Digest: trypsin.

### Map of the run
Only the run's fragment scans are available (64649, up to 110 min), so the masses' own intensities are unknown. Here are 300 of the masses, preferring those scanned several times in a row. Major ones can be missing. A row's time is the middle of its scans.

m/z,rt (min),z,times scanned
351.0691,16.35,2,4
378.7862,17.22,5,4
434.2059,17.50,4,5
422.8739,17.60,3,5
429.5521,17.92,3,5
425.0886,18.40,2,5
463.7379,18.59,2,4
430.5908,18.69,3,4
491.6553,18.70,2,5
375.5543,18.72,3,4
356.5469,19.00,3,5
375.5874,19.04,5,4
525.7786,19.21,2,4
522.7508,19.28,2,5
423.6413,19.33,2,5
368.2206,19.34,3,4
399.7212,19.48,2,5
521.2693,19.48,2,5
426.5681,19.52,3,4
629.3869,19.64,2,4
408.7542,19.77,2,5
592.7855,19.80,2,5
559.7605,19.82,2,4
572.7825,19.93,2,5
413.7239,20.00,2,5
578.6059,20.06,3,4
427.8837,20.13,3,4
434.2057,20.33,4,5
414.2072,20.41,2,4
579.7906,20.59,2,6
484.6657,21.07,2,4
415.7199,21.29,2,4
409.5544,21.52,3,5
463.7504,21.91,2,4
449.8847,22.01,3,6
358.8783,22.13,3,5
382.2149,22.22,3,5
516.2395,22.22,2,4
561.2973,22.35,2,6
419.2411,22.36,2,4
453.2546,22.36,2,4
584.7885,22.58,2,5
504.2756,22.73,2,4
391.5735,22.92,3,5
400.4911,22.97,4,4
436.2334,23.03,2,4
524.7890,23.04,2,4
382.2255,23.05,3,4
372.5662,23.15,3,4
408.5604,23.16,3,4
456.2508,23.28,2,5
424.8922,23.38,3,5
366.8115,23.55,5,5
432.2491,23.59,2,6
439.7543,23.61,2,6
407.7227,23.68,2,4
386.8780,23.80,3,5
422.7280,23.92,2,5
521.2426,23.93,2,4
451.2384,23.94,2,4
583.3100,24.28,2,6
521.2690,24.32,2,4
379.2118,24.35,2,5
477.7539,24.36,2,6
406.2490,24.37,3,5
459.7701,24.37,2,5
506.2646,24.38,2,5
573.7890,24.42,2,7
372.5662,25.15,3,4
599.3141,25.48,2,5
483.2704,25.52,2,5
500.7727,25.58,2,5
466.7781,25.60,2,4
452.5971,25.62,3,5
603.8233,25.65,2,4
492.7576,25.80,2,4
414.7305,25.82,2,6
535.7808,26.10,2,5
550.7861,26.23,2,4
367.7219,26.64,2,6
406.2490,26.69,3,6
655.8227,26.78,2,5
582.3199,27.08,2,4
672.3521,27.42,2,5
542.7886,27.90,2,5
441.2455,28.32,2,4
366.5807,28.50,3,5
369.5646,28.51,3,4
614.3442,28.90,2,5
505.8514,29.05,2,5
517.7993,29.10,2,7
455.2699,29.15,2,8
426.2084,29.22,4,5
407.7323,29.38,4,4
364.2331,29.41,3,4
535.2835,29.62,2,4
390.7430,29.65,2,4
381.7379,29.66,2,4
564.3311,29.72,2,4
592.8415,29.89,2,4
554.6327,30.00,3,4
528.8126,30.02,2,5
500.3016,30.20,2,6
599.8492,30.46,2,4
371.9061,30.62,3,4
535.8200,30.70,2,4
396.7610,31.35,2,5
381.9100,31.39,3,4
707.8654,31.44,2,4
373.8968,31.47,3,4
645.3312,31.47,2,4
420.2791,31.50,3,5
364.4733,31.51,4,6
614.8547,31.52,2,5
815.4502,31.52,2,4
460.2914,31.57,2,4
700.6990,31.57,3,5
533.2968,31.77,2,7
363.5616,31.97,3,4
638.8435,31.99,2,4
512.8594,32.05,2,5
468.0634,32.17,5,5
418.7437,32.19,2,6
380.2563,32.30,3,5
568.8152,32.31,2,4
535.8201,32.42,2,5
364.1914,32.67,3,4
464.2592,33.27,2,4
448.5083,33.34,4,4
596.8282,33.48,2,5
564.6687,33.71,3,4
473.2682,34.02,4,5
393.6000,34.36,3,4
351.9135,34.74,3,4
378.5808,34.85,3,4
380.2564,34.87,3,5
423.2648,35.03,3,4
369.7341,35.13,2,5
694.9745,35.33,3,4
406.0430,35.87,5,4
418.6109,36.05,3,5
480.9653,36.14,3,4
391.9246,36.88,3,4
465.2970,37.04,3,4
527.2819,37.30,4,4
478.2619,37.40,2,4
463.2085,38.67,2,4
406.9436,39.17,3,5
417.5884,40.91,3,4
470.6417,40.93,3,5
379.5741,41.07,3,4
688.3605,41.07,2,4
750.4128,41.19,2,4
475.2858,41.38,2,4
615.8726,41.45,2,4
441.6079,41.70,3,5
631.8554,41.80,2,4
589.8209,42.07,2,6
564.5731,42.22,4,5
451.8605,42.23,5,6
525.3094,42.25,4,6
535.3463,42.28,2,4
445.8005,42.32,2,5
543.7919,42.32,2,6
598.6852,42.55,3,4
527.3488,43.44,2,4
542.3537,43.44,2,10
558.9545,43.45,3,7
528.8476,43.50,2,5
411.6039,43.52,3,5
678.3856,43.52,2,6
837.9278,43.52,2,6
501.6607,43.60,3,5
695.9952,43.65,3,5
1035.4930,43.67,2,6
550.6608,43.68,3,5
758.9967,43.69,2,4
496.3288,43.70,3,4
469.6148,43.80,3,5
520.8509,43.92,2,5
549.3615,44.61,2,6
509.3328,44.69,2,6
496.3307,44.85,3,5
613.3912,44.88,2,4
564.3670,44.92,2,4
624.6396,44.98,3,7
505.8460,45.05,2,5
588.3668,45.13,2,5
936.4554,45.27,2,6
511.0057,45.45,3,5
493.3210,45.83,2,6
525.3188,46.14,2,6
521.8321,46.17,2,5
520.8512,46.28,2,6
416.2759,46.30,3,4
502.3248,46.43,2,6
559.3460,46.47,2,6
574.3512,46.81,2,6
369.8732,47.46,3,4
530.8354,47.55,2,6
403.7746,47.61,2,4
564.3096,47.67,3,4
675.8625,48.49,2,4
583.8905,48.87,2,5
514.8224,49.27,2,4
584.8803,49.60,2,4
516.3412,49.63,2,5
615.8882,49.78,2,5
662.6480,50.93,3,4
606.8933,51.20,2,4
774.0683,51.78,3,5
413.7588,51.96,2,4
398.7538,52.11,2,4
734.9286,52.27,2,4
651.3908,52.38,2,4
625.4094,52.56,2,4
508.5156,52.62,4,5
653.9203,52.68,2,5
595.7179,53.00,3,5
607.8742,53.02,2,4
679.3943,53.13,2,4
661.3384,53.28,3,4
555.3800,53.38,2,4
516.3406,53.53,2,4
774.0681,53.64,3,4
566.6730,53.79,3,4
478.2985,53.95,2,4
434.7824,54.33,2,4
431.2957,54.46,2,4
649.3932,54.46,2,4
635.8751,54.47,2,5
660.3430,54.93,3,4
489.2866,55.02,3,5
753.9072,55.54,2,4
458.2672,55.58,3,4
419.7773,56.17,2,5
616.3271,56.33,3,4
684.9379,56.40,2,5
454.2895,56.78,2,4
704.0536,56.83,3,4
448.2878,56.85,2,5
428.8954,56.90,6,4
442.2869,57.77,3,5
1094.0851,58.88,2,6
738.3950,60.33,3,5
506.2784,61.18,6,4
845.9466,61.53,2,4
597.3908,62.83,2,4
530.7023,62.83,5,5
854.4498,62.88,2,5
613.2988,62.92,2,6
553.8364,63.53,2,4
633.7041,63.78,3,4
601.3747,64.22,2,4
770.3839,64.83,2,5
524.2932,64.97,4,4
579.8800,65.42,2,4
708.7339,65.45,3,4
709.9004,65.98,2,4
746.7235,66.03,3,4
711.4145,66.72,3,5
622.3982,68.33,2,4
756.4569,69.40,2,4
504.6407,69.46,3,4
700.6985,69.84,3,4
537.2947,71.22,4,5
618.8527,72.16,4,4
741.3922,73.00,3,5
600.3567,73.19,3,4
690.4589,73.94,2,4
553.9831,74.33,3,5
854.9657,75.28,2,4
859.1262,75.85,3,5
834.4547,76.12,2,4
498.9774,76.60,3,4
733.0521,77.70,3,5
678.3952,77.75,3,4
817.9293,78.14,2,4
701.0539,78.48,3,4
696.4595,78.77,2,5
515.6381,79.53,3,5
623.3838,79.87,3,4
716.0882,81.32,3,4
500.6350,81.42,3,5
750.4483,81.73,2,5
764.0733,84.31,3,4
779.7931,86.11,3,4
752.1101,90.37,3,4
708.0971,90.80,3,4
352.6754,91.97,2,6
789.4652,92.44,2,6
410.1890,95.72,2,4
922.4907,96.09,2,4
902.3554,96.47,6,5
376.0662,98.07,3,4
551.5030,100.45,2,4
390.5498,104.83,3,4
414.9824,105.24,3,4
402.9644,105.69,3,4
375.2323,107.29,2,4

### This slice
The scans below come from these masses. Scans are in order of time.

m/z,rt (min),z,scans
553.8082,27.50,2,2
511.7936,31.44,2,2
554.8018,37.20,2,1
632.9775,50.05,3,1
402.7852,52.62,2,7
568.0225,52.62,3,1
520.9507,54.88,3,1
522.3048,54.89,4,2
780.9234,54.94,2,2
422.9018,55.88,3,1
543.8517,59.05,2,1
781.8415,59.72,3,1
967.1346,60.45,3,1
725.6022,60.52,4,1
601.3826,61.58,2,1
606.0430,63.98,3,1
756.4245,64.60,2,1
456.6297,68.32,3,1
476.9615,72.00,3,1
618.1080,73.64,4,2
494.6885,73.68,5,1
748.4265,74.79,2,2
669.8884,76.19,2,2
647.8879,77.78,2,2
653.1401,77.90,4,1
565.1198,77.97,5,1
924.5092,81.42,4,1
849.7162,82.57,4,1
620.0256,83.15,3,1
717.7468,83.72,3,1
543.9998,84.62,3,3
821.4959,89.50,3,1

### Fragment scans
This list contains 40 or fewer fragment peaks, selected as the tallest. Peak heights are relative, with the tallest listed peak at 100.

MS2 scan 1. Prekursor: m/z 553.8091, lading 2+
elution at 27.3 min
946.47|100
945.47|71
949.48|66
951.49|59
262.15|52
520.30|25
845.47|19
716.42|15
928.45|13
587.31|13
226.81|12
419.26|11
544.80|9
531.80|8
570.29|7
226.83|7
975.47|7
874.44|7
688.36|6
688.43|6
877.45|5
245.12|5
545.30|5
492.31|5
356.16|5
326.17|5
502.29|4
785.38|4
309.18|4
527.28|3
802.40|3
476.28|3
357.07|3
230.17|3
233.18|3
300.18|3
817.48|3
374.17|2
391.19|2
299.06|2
Interpreted peaks: 262.15 is y2 | 391.19 is y3 | 587.31 is y5 | 688.36 is y6 | 419.26 is b1 | 520.30 is b2 | 716.42 is b4 | 845.47 is b5 | 245.12 is y2-NH3 | 374.17 is y3-NH3 | 570.29 is y5-NH3 | 502.29 is b2-H2O | 492.31 is a2 | 688.43 is a4 | 817.48 is a5 | 544.80 is prec-H2O^2 | 545.30 is prec-NH3^2 | 326.17 is internal-PVE
Peptide: (+304.21)-NTPVESR
Confidence: 0.95

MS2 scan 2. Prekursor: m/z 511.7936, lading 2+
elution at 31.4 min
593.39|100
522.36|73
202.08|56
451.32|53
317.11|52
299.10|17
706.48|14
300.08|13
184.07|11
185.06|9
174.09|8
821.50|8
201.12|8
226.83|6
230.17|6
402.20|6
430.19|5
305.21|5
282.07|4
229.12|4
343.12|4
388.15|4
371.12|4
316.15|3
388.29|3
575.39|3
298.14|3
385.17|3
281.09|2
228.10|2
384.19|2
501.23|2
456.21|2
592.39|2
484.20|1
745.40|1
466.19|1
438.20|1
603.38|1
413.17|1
Interpreted peaks: 451.32 is y1 | 522.36 is y2 | 593.39 is y3 | 706.48 is y4 | 821.50 is y5 | 202.08 is b2 | 317.11 is b3 | 430.19 is b4 | 501.23 is b5 | 575.39 is y3-H2O | 184.07 is b2-H2O | 185.06 is b2-NH3 | 299.10 is b3-H2O | 300.08 is b3-NH3 | 413.17 is b4-NH3 | 484.20 is b5-NH3 | 174.09 is a2 | 402.20 is a4 | 201.12 is internal-DI-CO | 229.12 is internal-DI | 298.14 is internal-SDI-H2O | 316.15 is internal-SDI | 305.21 is whole tag
Peptide: NSDIAAK(+304.21)
Confidence: 0.99

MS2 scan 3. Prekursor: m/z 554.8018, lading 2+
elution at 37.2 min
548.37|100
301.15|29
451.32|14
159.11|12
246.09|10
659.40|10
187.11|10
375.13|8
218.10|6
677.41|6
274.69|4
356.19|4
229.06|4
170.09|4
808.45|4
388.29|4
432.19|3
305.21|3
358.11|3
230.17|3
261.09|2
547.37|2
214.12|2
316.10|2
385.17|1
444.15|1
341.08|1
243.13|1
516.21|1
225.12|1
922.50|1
Interpreted peaks: 451.32 is y1 | 548.37 is y2 | 677.41 is y3 | 808.45 is y4 | 922.50 is y5 | 187.11 is b2 | 301.15 is b3 | 432.19 is b4 | 659.40 is y3-H2O | 159.11 is a2 | 214.12 is internal-VN | 218.10 is internal-NM-CO | 246.09 is internal-NM | 261.09 is internal-ME | 375.13 is internal-NME | 305.21 is whole tag
Peptide: SVNMEPK(+304.21)
Confidence: 0.99

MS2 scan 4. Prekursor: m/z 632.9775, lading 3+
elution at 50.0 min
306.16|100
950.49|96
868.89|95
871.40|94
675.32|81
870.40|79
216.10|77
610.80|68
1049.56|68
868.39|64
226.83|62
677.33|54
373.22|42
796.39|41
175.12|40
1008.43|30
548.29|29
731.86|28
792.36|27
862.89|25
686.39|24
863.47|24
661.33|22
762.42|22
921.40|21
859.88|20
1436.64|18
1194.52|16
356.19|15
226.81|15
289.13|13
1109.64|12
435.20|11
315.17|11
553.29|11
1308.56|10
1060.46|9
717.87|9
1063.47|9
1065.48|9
Interpreted peaks: 175.12 is y1 | 306.16 is y2 | 435.20 is y3 | 548.29 is y4 | 677.33 is y5 | 792.36 is y6 | 921.40 is y7 | 1008.43 is y8 | 1194.52 is y9 | 1308.56 is y10 | 553.29 is b6^2 | 610.80 is b7^2 | 675.32 is b8^2 | 731.86 is b9^2 | 796.39 is b10^2 | 289.13 is y2-NH3 | 686.39 is b3-NH3
Peptide: (+304.21)-RQNWSEDEIEMR
Confidence: 0.99

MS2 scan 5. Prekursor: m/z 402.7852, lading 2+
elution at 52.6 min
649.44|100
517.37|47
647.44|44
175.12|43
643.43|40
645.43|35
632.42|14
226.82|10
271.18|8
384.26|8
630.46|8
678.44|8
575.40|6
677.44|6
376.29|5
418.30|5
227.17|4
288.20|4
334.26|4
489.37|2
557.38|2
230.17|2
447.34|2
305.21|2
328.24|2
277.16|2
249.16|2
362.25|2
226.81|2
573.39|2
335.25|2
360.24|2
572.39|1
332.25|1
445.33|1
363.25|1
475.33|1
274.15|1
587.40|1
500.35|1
Interpreted peaks: no assignments
Peptide: not identified

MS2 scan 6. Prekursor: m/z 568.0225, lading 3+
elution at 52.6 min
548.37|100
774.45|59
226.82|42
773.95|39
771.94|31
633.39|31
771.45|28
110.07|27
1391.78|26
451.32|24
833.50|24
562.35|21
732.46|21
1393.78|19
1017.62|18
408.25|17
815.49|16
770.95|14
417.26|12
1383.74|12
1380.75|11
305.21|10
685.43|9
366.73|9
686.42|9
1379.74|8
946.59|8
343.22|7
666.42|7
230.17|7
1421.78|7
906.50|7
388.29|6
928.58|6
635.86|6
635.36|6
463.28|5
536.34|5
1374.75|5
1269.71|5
Interpreted peaks: 451.32 is y1 | 548.37 is y2 | 685.43 is y3 | 343.22 is y3^2 | 463.28 is b2 | 562.35 is b3 | 633.39 is b4 | 732.46 is b5 | 833.50 is b6 | 946.59 is b7 | 1017.62 is b8 | 815.49 is b6-H2O | 928.58 is b7-H2O | 110.07 is imm(H) | 305.21 is whole tag
Peptide: (+304.21)-TGVAVTIAHPK(+304.21)
Confidence: 0.99

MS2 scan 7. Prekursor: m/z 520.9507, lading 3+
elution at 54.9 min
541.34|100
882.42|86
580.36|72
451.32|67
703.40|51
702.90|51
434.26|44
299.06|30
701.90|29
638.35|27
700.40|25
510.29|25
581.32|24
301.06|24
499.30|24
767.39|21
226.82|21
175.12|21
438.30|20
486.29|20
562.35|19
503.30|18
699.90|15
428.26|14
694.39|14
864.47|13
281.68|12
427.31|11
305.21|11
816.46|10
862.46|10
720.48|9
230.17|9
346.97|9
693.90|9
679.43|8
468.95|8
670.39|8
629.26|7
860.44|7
Interpreted peaks: 451.32 is y1 | 580.36 is y2 | 679.43 is y3 | 434.26 is b1 | 581.32 is b2 | 638.35 is b3 | 767.39 is b4 | 882.42 is b5 | 562.35 is y2-H2O | 281.68 is y2-H2O^2 | 305.21 is whole tag
Peptide: (+304.21)-EFGEDVEK(+304.21)
Confidence: 0.99

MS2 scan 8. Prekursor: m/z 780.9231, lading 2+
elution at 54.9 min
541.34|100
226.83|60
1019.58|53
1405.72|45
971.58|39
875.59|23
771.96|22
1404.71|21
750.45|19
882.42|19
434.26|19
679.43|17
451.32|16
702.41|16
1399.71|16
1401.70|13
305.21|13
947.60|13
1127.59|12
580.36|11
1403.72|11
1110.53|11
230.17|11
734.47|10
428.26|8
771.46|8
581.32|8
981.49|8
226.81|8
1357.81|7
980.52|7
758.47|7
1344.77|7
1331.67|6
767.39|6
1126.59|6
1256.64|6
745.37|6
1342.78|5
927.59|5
Same neutral mass as scan 7, at another charge and at about the same time. Shared peaks include that scan's b1, b2, b4, b5, y1, y2 and y3.
Interpreted peaks: 451.32 is y1 | 580.36 is y2 | 679.43 is y3 | 980.52 is y6 | 1127.59 is y7 | 434.26 is b1 | 581.32 is b2 | 767.39 is b4 | 882.42 is b5 | 981.49 is b6 | 1110.53 is b7 | 305.21 is whole tag
Peptide: (+304.21)-EFGEDVEK(+304.21)
Confidence: 0.99

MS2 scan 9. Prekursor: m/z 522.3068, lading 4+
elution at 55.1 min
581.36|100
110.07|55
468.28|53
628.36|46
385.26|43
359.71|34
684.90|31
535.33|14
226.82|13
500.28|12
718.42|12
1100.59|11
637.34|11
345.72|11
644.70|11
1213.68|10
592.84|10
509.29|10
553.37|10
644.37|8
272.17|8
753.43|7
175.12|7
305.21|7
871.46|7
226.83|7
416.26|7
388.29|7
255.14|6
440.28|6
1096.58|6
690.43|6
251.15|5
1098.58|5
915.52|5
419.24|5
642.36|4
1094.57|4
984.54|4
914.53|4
Interpreted peaks: 175.12 is y1 | 272.17 is y2 | 385.26 is y3 | 500.28 is y4 | 637.34 is y5 | 535.33 is y6^2 | 592.84 is y7^2 | 628.36 is y8^2 | 419.24 is y8^3 | 684.90 is y9^2 | 753.43 is y10^2 | 468.28 is b1 | 581.36 is b2 | 718.42 is b3 | 359.71 is b3^2 | 416.26 is b4^2 | 509.29 is b6^2 | 255.14 is y2-NH3 | 440.28 is a1 | 553.37 is a2 | 690.43 is a3 | 251.15 is internal-LH | 110.07 is imm(H) | 305.21 is whole tag
Peptide: (+304.21)-YLHLADK(+304.21)HDLPR
Confidence: 0.99

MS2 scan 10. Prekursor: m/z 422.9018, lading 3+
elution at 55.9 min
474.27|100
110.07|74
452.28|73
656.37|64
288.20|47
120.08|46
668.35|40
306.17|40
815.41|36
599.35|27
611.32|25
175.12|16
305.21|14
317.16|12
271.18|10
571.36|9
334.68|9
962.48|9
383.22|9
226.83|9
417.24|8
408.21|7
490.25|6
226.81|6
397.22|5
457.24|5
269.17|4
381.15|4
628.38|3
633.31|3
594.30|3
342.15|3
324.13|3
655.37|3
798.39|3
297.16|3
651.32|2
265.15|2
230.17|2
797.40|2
Interpreted peaks: 175.12 is y1 | 288.20 is y2 | 417.24 is y3 | 474.27 is y4 | 611.32 is y5 | 306.17 is y5^2 | 668.35 is y6 | 334.68 is y6^2 | 815.41 is y7 | 408.21 is y7^2 | 452.28 is b1 | 599.35 is b2 | 656.37 is b3 | 397.22 is b4^2 | 490.25 is b6^2 | 271.18 is y2-NH3 | 457.24 is y4-NH3 | 594.30 is y5-NH3 | 297.16 is y5-H2O^2 | 651.32 is y6-NH3 | 797.40 is y7-H2O | 798.39 is y7-NH3 | 571.36 is a2 | 628.38 is a3 | 324.13 is internal-HGE | 342.15 is internal-FGH | 381.15 is internal-GHGE | 110.07 is imm(H) | 120.08 is imm(F) | 305.21 is whole tag
Peptide: (+304.21)-FFGHGELR
Confidence: 0.99

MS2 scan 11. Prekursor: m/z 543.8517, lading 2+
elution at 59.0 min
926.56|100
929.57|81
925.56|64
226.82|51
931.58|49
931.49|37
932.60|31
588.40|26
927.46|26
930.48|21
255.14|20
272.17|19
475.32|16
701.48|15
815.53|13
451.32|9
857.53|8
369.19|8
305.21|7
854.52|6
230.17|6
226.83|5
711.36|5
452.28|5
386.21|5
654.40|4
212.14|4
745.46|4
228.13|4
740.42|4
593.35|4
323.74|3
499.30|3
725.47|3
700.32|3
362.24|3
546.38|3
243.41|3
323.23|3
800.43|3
Interpreted peaks: 272.17 is y2 | 386.21 is y3 | 499.30 is y4 | 725.47 is y6 | 362.24 is b1 | 475.32 is b2 | 588.40 is b3 | 701.48 is b4 | 815.53 is b5 | 255.14 is y2-NH3 | 369.19 is y3-NH3 | 305.21 is whole tag
Peptide: (+304.21)-GLILNPR
Confidence: 0.99

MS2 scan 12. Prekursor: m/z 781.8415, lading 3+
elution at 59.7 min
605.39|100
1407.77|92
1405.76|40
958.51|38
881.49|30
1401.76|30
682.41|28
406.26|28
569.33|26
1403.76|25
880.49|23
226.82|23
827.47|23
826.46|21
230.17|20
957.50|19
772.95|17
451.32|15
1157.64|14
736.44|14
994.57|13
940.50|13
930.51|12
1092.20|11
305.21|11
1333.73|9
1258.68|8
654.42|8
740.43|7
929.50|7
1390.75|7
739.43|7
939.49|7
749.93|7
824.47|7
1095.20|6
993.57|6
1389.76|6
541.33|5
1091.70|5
Interpreted peaks: 451.32 is y1 | 1091.70 is y4-H2O | 305.21 is whole tag
Peptide: (+304.21)-DK(+304.21)GIVLPEK(+304.21)K(+304.21)
Confidence: 0.60
Probable second peptide in the scan: (+304.21)-TYIGSMPGK(+304.21), 2+, precursor 781.45. Ions: 569.33 is b2 | 605.39 is y3 | 682.41 is b3 | 736.44 is y4 | 739.43 is b4 | 826.46 is b5 | 880.49 is y6 | 957.50 is b6 | 993.57 is y7

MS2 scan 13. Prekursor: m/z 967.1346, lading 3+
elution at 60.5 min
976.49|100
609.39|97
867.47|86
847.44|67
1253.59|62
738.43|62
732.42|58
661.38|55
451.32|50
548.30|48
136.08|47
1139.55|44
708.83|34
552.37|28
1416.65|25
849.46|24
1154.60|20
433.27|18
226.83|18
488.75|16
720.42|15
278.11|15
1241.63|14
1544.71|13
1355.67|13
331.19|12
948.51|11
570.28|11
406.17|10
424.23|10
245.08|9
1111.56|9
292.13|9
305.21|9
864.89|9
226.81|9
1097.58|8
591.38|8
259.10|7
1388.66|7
Interpreted peaks: 451.32 is y1 | 552.37 is y2 | 609.39 is y3 | 738.43 is y4 | 867.47 is y5 | 1097.58 is y7 | 1154.60 is y8 | 1241.63 is y9 | 1355.67 is y10 | 433.27 is b1 | 548.30 is b2 | 661.38 is b3 | 732.42 is b4 | 847.44 is b5 | 976.49 is b6 | 1139.55 is b7 | 1253.59 is b8 | 1416.65 is b9 | 1544.71 is b10 | 591.38 is y3-H2O | 720.42 is y4-H2O | 849.46 is y5-H2O | 1388.66 is a9 | 245.08 is internal-DE | 259.10 is internal-NSG | 278.11 is internal-YN | 292.13 is internal-YQ | 406.17 is internal-NYQ | 136.08 is imm(Y) | 305.21 is whole tag
Peptide: (+304.21)-QDIADEYNYQNSGMVEEGTK(+304.21)
Confidence: 0.99

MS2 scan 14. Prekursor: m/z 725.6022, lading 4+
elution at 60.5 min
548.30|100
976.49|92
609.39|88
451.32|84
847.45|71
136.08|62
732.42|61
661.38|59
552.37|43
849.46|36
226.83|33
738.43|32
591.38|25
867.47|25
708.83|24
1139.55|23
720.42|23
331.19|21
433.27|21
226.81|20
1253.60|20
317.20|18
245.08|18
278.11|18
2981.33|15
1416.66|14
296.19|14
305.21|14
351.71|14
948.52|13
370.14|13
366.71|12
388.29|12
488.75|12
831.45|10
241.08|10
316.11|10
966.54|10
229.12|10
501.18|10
Same neutral mass as scan 13, in a different charge state and at about the same time. Recurring here: that scan's b7, b8, b9, y1, y2, y3, y4 and y5.
Interpreted peaks: 451.32 is y1 | 552.37 is y2 | 609.39 is y3 | 738.43 is y4 | 867.47 is y5 | 966.54 is y6 | 433.27 is b1 | 548.30 is b2 | 661.38 is b3 | 732.42 is b4 | 847.45 is b5 | 976.49 is b6 | 1139.55 is b7 | 1253.60 is b8 | 1416.66 is b9 | 591.38 is y3-H2O | 296.19 is y3-H2O^2 | 720.42 is y4-H2O | 849.46 is y5-H2O | 948.52 is y6-H2O | 229.12 is internal-DI | 245.08 is internal-DE | 278.11 is internal-YN | 316.11 is internal-ADE | 136.08 is imm(Y) | 305.21 is whole tag
Peptide: (+304.21)-QDIADEYNYQNSGMVEEGTK(+304.21)
Confidence: 0.99

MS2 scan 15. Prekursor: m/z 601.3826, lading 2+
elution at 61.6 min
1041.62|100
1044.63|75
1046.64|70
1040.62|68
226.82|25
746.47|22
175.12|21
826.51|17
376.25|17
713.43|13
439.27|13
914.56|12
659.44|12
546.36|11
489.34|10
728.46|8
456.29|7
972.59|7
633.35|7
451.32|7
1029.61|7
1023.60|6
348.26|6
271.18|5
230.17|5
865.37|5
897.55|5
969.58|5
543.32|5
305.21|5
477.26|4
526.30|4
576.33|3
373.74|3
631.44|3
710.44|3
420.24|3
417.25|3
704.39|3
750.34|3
Interpreted peaks: 175.12 is y1 | 456.29 is y4 | 543.32 is y5 | 713.43 is y7 | 826.51 is y8 | 376.25 is b1 | 489.34 is b2 | 546.36 is b3 | 659.44 is b4 | 746.47 is b5 | 914.56 is b7 | 271.18 is y2-NH3 | 439.27 is y4-NH3 | 526.30 is y5-NH3 | 728.46 is b5-H2O | 348.26 is a1 | 631.44 is a4 | 305.21 is whole tag
Peptide: (+304.21)-AIGLSPAIR
Confidence: 0.99
Probable second peptide in the scan: (+304.21)-DGVGATMDSMDLER, 3+, precursor 600.95. Ions: 417.25 is y3 | 477.26 is b2 | 576.33 is b3 | 633.35 is b4 | 704.39 is b5 | 750.34 is y6 | 865.37 is y7

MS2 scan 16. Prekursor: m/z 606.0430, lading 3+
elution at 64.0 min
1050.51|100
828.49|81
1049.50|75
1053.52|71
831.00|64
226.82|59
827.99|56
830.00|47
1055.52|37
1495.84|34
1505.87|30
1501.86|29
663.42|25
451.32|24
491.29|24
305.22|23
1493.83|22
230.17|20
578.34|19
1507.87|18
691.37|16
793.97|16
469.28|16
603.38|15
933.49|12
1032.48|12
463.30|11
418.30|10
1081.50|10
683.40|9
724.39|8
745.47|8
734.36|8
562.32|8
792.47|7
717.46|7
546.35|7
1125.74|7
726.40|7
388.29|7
Interpreted peaks: 451.32 is y1 | 1125.74 is y4 | 663.42 is y6^2 | 491.29 is b1 | 562.32 is b2 | 691.37 is b3 | 933.49 is b5 | 683.40 is b6^2 | 463.30 is a1 | 305.22 is whole tag
Peptide: (+304.21)-WAELEK(+304.21)K(+304.21)
Confidence: 0.90

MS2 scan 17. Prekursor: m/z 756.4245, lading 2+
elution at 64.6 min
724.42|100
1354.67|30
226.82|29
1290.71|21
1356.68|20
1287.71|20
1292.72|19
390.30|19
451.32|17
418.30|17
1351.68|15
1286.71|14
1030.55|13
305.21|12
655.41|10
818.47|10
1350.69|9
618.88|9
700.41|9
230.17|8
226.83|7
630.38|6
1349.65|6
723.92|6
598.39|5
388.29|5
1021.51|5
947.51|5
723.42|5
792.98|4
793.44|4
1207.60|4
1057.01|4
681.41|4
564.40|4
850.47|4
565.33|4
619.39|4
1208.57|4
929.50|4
Interpreted peaks: 451.32 is y1 | 598.39 is y2 | 655.41 is y3 | 818.47 is y4 | 947.51 is y5 | 418.30 is b1 | 565.33 is b2 | 929.50 is y5-H2O | 1030.55 is y6-CH4SO | 630.38 is b3-CH4SO | 793.44 is b4-CH4SO | 850.47 is b5-CH4SO | 390.30 is a1 | 724.42 is prec-CH4SO^2 | 305.21 is whole tag
Peptide: (+304.21)-IM(+15.99)EYGFK(+304.21)
Confidence: 0.99

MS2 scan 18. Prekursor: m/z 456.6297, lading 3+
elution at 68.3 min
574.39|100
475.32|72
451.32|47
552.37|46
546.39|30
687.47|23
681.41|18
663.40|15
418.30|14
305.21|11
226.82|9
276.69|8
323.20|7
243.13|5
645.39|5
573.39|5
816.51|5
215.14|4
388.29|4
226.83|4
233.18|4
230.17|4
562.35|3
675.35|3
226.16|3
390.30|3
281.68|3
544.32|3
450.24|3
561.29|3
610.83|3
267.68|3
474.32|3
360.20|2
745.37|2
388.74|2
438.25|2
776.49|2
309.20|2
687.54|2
Interpreted peaks: 451.32 is y1 | 226.16 is y1^2 | 552.37 is y2 | 276.69 is y2^2 | 681.41 is y3 | 418.30 is b1 | 475.32 is b2 | 574.39 is b3 | 687.47 is b4 | 816.51 is b5 | 267.68 is y2-H2O^2 | 663.40 is y3-H2O | 776.49 is y4-H2O | 388.74 is y4-H2O^2 | 390.30 is a1 | 546.39 is a3 | 215.14 is internal-LE-CO | 243.13 is internal-LE | 305.21 is whole tag
Peptide: (+304.21)-LGVLETK(+304.21)
Confidence: 0.95

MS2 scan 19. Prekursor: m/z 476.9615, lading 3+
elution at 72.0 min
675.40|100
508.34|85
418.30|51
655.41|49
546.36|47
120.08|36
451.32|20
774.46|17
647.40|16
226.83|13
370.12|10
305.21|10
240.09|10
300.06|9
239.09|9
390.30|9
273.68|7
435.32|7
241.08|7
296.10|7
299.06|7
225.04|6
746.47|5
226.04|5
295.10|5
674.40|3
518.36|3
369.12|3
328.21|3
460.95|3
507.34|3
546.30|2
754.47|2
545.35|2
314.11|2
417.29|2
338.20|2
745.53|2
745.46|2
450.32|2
Interpreted peaks: 451.32 is y1 | 508.34 is y2 | 655.41 is y3 | 328.21 is y3^2 | 754.47 is y4 | 418.30 is b1 | 546.36 is b2 | 675.40 is b3 | 774.46 is b4 | 390.30 is a1 | 518.36 is a2 | 647.40 is a3 | 746.47 is a4 | 120.08 is imm(F) | 305.21 is whole tag
Peptide: (+304.21)-IQEVFGK(+304.21)
Confidence: 0.99

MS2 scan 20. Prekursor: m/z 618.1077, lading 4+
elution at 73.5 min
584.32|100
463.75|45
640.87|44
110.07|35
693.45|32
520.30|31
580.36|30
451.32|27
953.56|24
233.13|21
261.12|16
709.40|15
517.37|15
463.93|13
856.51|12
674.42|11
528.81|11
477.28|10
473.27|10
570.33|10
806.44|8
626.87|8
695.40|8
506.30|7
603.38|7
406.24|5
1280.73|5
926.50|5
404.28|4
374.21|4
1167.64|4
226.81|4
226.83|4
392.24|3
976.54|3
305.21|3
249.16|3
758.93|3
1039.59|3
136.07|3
Interpreted peaks: 451.32 is y1 | 580.36 is y2 | 693.45 is y3 | 856.51 is y4 | 953.56 is y5 | 477.28 is y5^2 | 603.38 is b3 | 674.42 is b4 | 406.24 is b5^2 | 926.50 is b6 | 463.75 is b6^2 | 1039.59 is b7 | 520.30 is b7^2 | 1167.64 is b8 | 584.32 is b8^2 | 1280.73 is b9 | 640.87 is b9^2 | 709.40 is b10^2 | 473.27 is b10^3 | 758.93 is b11^2 | 233.13 is internal-PY-CO | 261.12 is internal-PY | 374.21 is internal-PYL | 110.07 is imm(H) | 136.07 is imm(Y) | 305.21 is whole tag
Peptide: (+304.21)-IGQAHDIQIHVPYLEK(+304.21)
Confidence: 0.99

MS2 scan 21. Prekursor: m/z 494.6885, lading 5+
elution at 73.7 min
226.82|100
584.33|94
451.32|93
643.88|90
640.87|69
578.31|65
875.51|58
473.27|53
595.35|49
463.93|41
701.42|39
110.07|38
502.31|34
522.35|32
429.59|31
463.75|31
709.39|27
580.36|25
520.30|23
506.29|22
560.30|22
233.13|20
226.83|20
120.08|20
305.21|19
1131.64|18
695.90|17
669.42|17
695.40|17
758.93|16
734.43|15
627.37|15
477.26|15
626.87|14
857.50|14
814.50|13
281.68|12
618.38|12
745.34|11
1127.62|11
Same neutral mass as scan 20, in a different charge state and at about the same time. Recurring here: that scan's b7^2, b8^2, b9^2, b10^2, b10^3, b11^2, y1 and y2.
Interpreted peaks: 451.32 is y1 | 580.36 is y2 | 595.35 is y7^2 | 463.75 is b6^2 | 520.30 is b7^2 | 584.33 is b8^2 | 640.87 is b9^2 | 709.39 is b10^2 | 473.27 is b10^3 | 758.93 is b11^2 | 506.29 is b11^3 | 281.68 is y2-H2O^2 | 110.07 is imm(H) | 305.21 is whole tag
Peptide: (+304.21)-IGQAHDIQIHVPYLEK(+304.21)
Confidence: 0.98

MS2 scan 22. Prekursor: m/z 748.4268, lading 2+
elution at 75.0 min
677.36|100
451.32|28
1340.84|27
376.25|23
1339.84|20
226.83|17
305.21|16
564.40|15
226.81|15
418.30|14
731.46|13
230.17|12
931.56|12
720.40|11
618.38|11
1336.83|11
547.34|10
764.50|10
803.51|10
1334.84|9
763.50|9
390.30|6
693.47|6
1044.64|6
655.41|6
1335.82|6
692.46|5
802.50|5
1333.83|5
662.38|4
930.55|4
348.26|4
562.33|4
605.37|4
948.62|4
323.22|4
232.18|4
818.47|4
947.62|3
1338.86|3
Against scan 17, this peptide measures about 16.00 Da lighter. The peaks in common include that scan's b1, y1, y3 and y4.
Interpreted peaks: 451.32 is y1 | 655.41 is y3 | 818.47 is y4 | 418.30 is b1 | 390.30 is a1 | 305.21 is whole tag
Peptide: (+304.21)-IMEYGFK(+304.21)
Confidence: 0.90
Probable second peptide in the scan: (+304.21)-LEAIAQIK(+304.21), 2+, precursor 747.48. Ions: 547.34 is b2 | 564.40 is y2 | 618.38 is b3 | 692.46 is y3 | 731.46 is b4 | 763.50 is y4 | 802.50 is b5 | 930.55 is b6 | 947.62 is y6

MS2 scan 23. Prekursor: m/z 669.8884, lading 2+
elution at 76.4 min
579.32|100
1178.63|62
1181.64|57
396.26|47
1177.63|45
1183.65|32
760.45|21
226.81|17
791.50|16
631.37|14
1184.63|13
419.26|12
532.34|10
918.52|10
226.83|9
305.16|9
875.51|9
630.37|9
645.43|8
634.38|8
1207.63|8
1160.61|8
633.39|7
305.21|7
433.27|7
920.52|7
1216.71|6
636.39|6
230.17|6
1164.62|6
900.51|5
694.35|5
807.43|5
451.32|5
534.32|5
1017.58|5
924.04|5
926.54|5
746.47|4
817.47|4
Interpreted peaks: 579.32 is y5 | 694.35 is y6 | 807.43 is y7 | 920.52 is y8 | 419.26 is b1 | 532.34 is b2 | 645.43 is b3 | 760.45 is b4 | 817.47 is b5 | 918.52 is b6 | 1017.58 is b7 | 305.16 is y2-NH3 | 900.51 is b6-H2O | 305.21 is whole tag
Peptide: (+304.21)-NILDGTVFR
Confidence: 0.99
Probable second peptide in the scan: (+304.21)-QTVLEIIDPSK(+304.21)R, 3+, precursor 669.74. Ions: 534.32 is b2 | 633.39 is b3 | 746.47 is b4 | 791.50 is y4 | 875.51 is b5 | 1216.71 is b8

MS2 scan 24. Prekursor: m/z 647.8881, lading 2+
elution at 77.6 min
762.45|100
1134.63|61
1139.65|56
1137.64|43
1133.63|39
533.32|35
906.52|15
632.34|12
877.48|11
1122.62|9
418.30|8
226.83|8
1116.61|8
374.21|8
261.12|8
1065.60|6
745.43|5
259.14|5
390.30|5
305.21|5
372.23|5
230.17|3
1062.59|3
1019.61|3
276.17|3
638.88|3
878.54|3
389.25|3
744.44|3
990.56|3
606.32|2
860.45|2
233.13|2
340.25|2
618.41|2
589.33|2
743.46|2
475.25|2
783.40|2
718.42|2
Interpreted peaks: 276.17 is y2 | 389.25 is y3 | 762.45 is y6 | 877.48 is y7 | 418.30 is b1 | 533.32 is b2 | 743.46 is b4 | 906.52 is b5 | 1019.61 is b6 | 259.14 is y2-NH3 | 632.34 is y5-NH3 | 744.44 is y6-H2O | 745.43 is y6-NH3 | 860.45 is y7-NH3 | 390.30 is a1 | 618.41 is a3 | 638.88 is prec-H2O^2 | 233.13 is internal-PY-CO | 261.12 is internal-PY | 374.21 is internal-IPY | 475.25 is internal-PYIT | 305.21 is whole tag
Peptide: (+304.21)-IDIPYITR
Confidence: 0.99

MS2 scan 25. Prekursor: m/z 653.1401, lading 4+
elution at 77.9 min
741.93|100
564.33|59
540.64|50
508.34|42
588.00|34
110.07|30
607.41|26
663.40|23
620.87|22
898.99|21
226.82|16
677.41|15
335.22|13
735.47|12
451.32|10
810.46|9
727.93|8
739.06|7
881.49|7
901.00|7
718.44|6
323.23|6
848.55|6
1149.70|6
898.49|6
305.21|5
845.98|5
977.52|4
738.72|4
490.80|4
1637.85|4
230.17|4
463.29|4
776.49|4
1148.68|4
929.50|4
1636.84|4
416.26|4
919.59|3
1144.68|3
Interpreted peaks: 451.32 is y1 | 508.34 is y2 | 607.41 is y3 | 735.47 is y4 | 848.55 is y5 | 919.59 is y6 | 620.87 is b8^2 | 677.41 is b9^2 | 741.93 is b10^2 | 810.46 is b11^2 | 540.64 is b11^3 | 845.98 is b12^2 | 564.33 is b12^3 | 881.49 is b13^2 | 588.00 is b13^3 | 718.44 is y4-NH3 | 110.07 is imm(H) | 305.21 is whole tag
Peptide: (+304.21)-IQNRPLVDLEHAALQVGK(+304.21)
Confidence: 0.99

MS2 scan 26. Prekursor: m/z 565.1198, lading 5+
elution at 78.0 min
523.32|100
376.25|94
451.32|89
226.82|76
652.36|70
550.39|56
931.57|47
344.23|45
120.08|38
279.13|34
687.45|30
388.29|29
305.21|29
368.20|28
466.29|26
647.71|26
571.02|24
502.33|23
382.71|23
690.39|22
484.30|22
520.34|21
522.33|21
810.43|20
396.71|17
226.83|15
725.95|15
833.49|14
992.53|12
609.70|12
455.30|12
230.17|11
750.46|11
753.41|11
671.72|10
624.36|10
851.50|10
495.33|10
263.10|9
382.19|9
Interpreted peaks: 451.32 is y1 | 550.39 is y2 | 687.45 is y3 | 344.23 is y3^2 | 931.57 is y5 | 466.29 is y5^2 | 455.30 is y6^3 | 725.95 is y7^2 | 484.30 is y7^3 | 571.02 is y9^3 | 647.71 is y11^3 | 690.39 is y13^3 | 376.25 is b1 | 523.32 is b2 | 652.36 is b3 | 753.41 is b4 | 810.43 is b5 | 495.33 is a2 | 624.36 is a3 | 263.10 is internal-DF | 382.19 is internal-PFH | 502.33 is internal-SK(+304.21)-H2O | 520.34 is internal-SK(+304.21) | 120.08 is imm(F) | 305.21 is whole tag
Peptide: (+304.21)-AFETGADDFISK(+304.21)PFHVK(+304.21)
Confidence: 0.99

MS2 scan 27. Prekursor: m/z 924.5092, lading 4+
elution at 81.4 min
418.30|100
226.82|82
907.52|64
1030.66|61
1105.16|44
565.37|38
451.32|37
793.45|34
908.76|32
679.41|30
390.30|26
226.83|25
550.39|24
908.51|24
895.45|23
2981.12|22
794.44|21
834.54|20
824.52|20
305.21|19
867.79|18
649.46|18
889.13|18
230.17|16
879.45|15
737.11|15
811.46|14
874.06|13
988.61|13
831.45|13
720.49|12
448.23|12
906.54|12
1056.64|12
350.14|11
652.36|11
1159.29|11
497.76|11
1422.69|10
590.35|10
Interpreted peaks: 451.32 is y1 | 550.39 is y2 | 649.46 is y3 | 720.49 is y4 | 834.54 is y5 | 1030.66 is y7 | 824.52 is y10^2 | 874.06 is y11^2 | 1056.64 is y14^2 | 1105.16 is y15^2 | 737.11 is y15^3 | 652.36 is b3 | 895.45 is b5 | 889.13 is b18^3 | 831.45 is b5-CH4SO | 1422.69 is b10-CH4SO | 908.51 is prec-CH4SO^4 | 350.14 is internal-PHD | 305.21 is whole tag | 908.76 is prec-CH4SO^4 iso1
Peptide: (+304.21)-M(+15.99)SLQDVETMMPHDLVNAK(+304.21)PVNAVVK(+304.21)
Confidence: 0.99

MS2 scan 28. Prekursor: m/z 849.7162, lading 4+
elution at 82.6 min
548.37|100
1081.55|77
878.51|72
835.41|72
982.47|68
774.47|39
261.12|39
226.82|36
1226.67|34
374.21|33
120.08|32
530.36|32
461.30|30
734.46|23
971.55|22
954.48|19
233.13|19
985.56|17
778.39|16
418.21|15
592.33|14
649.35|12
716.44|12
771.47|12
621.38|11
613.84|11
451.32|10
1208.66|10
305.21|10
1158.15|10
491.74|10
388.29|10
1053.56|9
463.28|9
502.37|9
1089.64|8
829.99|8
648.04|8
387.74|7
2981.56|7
Interpreted peaks: 451.32 is y1 | 548.37 is y2 | 774.47 is y4 | 387.74 is y4^2 | 985.56 is y6 | 1226.67 is y9 | 613.84 is y9^2 | 829.99 is y10^2 | 878.51 is y11^2 | 971.55 is y12^2 | 648.04 is y12^3 | 1158.15 is y15^2 | 463.28 is b2 | 592.33 is b3 | 649.35 is b4 | 778.39 is b5 | 835.41 is b6 | 982.47 is b7 | 1081.55 is b8 | 530.36 is y2-H2O | 1208.66 is y9-H2O | 954.48 is a7 | 1053.56 is a8 | 233.13 is internal-PY-CO | 261.12 is internal-PY | 374.21 is internal-PYL | 716.44 is internal-WPK(+304.21) | 771.47 is internal-PK(+304.21)PGS | 1089.64 is internal-PYLWPK(+304.21) | 120.08 is imm(F) | 305.21 is whole tag
Peptide: (+304.21)-SAEGEGFVPYLWPK(+304.21)PGSPNPEPK(+304.21)
Confidence: 0.99

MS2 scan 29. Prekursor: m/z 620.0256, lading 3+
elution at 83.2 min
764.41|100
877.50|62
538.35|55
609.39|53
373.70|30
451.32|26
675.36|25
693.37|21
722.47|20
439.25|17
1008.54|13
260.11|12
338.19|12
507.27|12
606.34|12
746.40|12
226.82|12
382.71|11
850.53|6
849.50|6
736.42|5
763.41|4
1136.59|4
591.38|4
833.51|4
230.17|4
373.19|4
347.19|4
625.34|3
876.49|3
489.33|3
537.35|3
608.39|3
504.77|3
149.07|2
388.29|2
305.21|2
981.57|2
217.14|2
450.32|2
Interpreted peaks: 451.32 is y1 | 538.35 is y2 | 609.39 is y3 | 722.47 is y4 | 850.53 is y5 | 981.57 is y6 | 507.27 is b2 | 606.34 is b3 | 693.37 is b4 | 764.41 is b5 | 877.50 is b6 | 1008.54 is b7 | 1136.59 is b8 | 591.38 is y3-H2O | 833.51 is y5-NH3 | 675.36 is b4-H2O | 746.40 is b5-H2O | 736.42 is a5 | 849.50 is a6 | 260.11 is internal-MQ | 373.19 is internal-LMQ | 305.21 is whole tag
Peptide: (+304.21)-SDVSALMQLASK(+304.21)
Confidence: 0.99

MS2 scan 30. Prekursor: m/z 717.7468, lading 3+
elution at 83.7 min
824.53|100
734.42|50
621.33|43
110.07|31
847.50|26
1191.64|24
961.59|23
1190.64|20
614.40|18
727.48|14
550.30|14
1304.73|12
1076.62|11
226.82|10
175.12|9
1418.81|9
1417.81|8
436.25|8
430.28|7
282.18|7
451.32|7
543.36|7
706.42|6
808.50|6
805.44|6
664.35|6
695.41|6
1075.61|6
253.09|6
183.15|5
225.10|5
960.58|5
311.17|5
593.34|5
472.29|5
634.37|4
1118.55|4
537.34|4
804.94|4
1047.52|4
Interpreted peaks: 175.12 is y1 | 430.28 is y4 | 543.36 is y5 | 614.40 is y6 | 727.48 is y7 | 824.53 is y8 | 961.59 is y9 | 1076.62 is y10 | 1191.64 is y11 | 1304.73 is y12 | 1417.81 is y13 | 436.25 is b1 | 550.30 is b2 | 621.33 is b3 | 734.42 is b4 | 847.50 is b5 | 960.58 is b6 | 1075.61 is b7 | 1190.64 is b8 | 664.35 is b9^2 | 804.94 is b12^2 | 593.34 is a3 | 706.42 is a4 | 225.10 is internal-DH-CO | 253.09 is internal-DH | 282.18 is internal-PLA | 537.34 is internal-PLAIAA | 110.07 is imm(H) | 805.44 is b12^2 iso1 | 1418.81 is y13 iso1
Peptide: (+304.21)-MNAIIIDDHPLAIAAIR
Confidence: 0.99

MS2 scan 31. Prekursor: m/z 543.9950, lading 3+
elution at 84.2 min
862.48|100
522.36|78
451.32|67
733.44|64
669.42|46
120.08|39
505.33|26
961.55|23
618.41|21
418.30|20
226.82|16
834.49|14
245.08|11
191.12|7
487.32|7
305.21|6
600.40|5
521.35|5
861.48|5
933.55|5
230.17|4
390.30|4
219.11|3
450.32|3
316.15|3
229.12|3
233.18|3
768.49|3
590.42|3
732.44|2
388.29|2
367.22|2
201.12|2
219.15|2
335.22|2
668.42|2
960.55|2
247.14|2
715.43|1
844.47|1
Interpreted peaks: 451.32 is y1 | 522.36 is y2 | 669.42 is y3 | 335.22 is y3^2 | 768.49 is y4 | 418.30 is b1 | 505.33 is b2 | 618.41 is b3 | 733.44 is b4 | 862.48 is b5 | 961.55 is b6 | 487.32 is b2-H2O | 600.40 is b3-H2O | 715.43 is b4-H2O | 844.47 is b5-H2O | 390.30 is a1 | 590.42 is a3 | 834.49 is a5 | 933.55 is a6 | 191.12 is internal-FA-CO | 201.12 is internal-SL | 219.11 is internal-FA | 219.15 is internal-VF-CO | 229.12 is internal-LD | 245.08 is internal-DE | 247.14 is internal-VF | 316.15 is internal-SLD | 120.08 is imm(F) | 305.21 is whole tag
Peptide: (+304.21)-LSLDEVFAK(+304.21)
Confidence: 0.99

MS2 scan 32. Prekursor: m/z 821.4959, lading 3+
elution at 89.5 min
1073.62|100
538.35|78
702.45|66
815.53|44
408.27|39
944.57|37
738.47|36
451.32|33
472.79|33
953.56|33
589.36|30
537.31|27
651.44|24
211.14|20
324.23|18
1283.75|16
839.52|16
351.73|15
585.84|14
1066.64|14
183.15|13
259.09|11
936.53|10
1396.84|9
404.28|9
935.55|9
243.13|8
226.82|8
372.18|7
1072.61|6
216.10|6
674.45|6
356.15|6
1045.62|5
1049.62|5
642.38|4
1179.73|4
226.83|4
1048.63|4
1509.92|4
Interpreted peaks: 451.32 is y1 | 538.35 is y2 | 651.44 is y3 | 738.47 is y4 | 839.52 is y5 | 953.56 is y6 | 1066.64 is y7 | 1179.73 is y8 | 404.28 is b1 | 589.36 is b3 | 702.45 is b4 | 815.53 is b5 | 944.57 is b6 | 1073.62 is b7 | 1283.75 is b9 | 1396.84 is b10 | 1509.92 is b11 | 935.55 is y6-H2O | 936.53 is y6-NH3 | 1048.63 is y7-H2O | 1049.62 is y7-NH3 | 674.45 is a4 | 1045.62 is a7 | 183.15 is internal-PL-CO | 211.14 is internal-PL | 216.10 is internal-NT | 243.13 is internal-LE | 259.09 is internal-EE | 324.23 is internal-PLL | 356.15 is internal-EEP | 372.18 is internal-LEE
Peptide: (+304.21)-VGQILEEPLLINTSLSK(+304.21)
Confidence: 0.99

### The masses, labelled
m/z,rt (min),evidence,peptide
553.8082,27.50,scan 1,(+304.21)-NTPVESR
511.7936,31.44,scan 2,NSDIAAK(+304.21)
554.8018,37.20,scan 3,SVNMEPK(+304.21)
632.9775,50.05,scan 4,(+304.21)-RQNWSEDEIEMR
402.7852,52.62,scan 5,no label
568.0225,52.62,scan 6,(+304.21)-TGVAVTIAHPK(+304.21)
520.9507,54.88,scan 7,(+304.21)-EFGEDVEK(+304.21)
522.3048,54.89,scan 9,(+304.21)-YLHLADK(+304.21)HDLPR
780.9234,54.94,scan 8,(+304.21)-EFGEDVEK(+304.21)
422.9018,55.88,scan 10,(+304.21)-FFGHGELR
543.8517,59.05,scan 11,(+304.21)-GLILNPR
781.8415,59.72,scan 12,(+304.21)-DK(+304.21)GIVLPEK(+304.21)K(+304.21) (uncertain)
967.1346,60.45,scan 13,(+304.21)-QDIADEYNYQNSGMVEEGTK(+304.21)
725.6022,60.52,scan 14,(+304.21)-QDIADEYNYQNSGMVEEGTK(+304.21)
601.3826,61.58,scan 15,(+304.21)-AIGLSPAIR
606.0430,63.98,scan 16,(+304.21)-WAELEK(+304.21)K(+304.21)
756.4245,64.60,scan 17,(+304.21)-IM(+15.99)EYGFK(+304.21)
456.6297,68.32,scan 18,(+304.21)-LGVLETK(+304.21)
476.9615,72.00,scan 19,(+304.21)-IQEVFGK(+304.21)
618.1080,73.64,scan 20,(+304.21)-IGQAHDIQIHVPYLEK(+304.21)
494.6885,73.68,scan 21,(+304.21)-IGQAHDIQIHVPYLEK(+304.21)
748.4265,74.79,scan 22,(+304.21)-IMEYGFK(+304.21)
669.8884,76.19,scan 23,(+304.21)-NILDGTVFR
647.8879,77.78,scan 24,(+304.21)-IDIPYITR
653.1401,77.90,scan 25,(+304.21)-IQNRPLVDLEHAALQVGK(+304.21)
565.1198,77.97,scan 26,(+304.21)-AFETGADDFISK(+304.21)PFHVK(+304.21)
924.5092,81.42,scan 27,(+304.21)-M(+15.99)SLQDVETMMPHDLVNAK(+304.21)PVNAVVK(+304.21)
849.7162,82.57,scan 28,(+304.21)-SAEGEGFVPYLWPK(+304.21)PGSPNPEPK(+304.21)
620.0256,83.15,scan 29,(+304.21)-SDVSALMQLASK(+304.21)
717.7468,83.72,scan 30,(+304.21)-MNAIIIDDHPLAIAAIR
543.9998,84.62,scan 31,(+304.21)-LSLDEVFAK(+304.21)
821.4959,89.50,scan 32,(+304.21)-VGQILEEPLLINTSLSK(+304.21)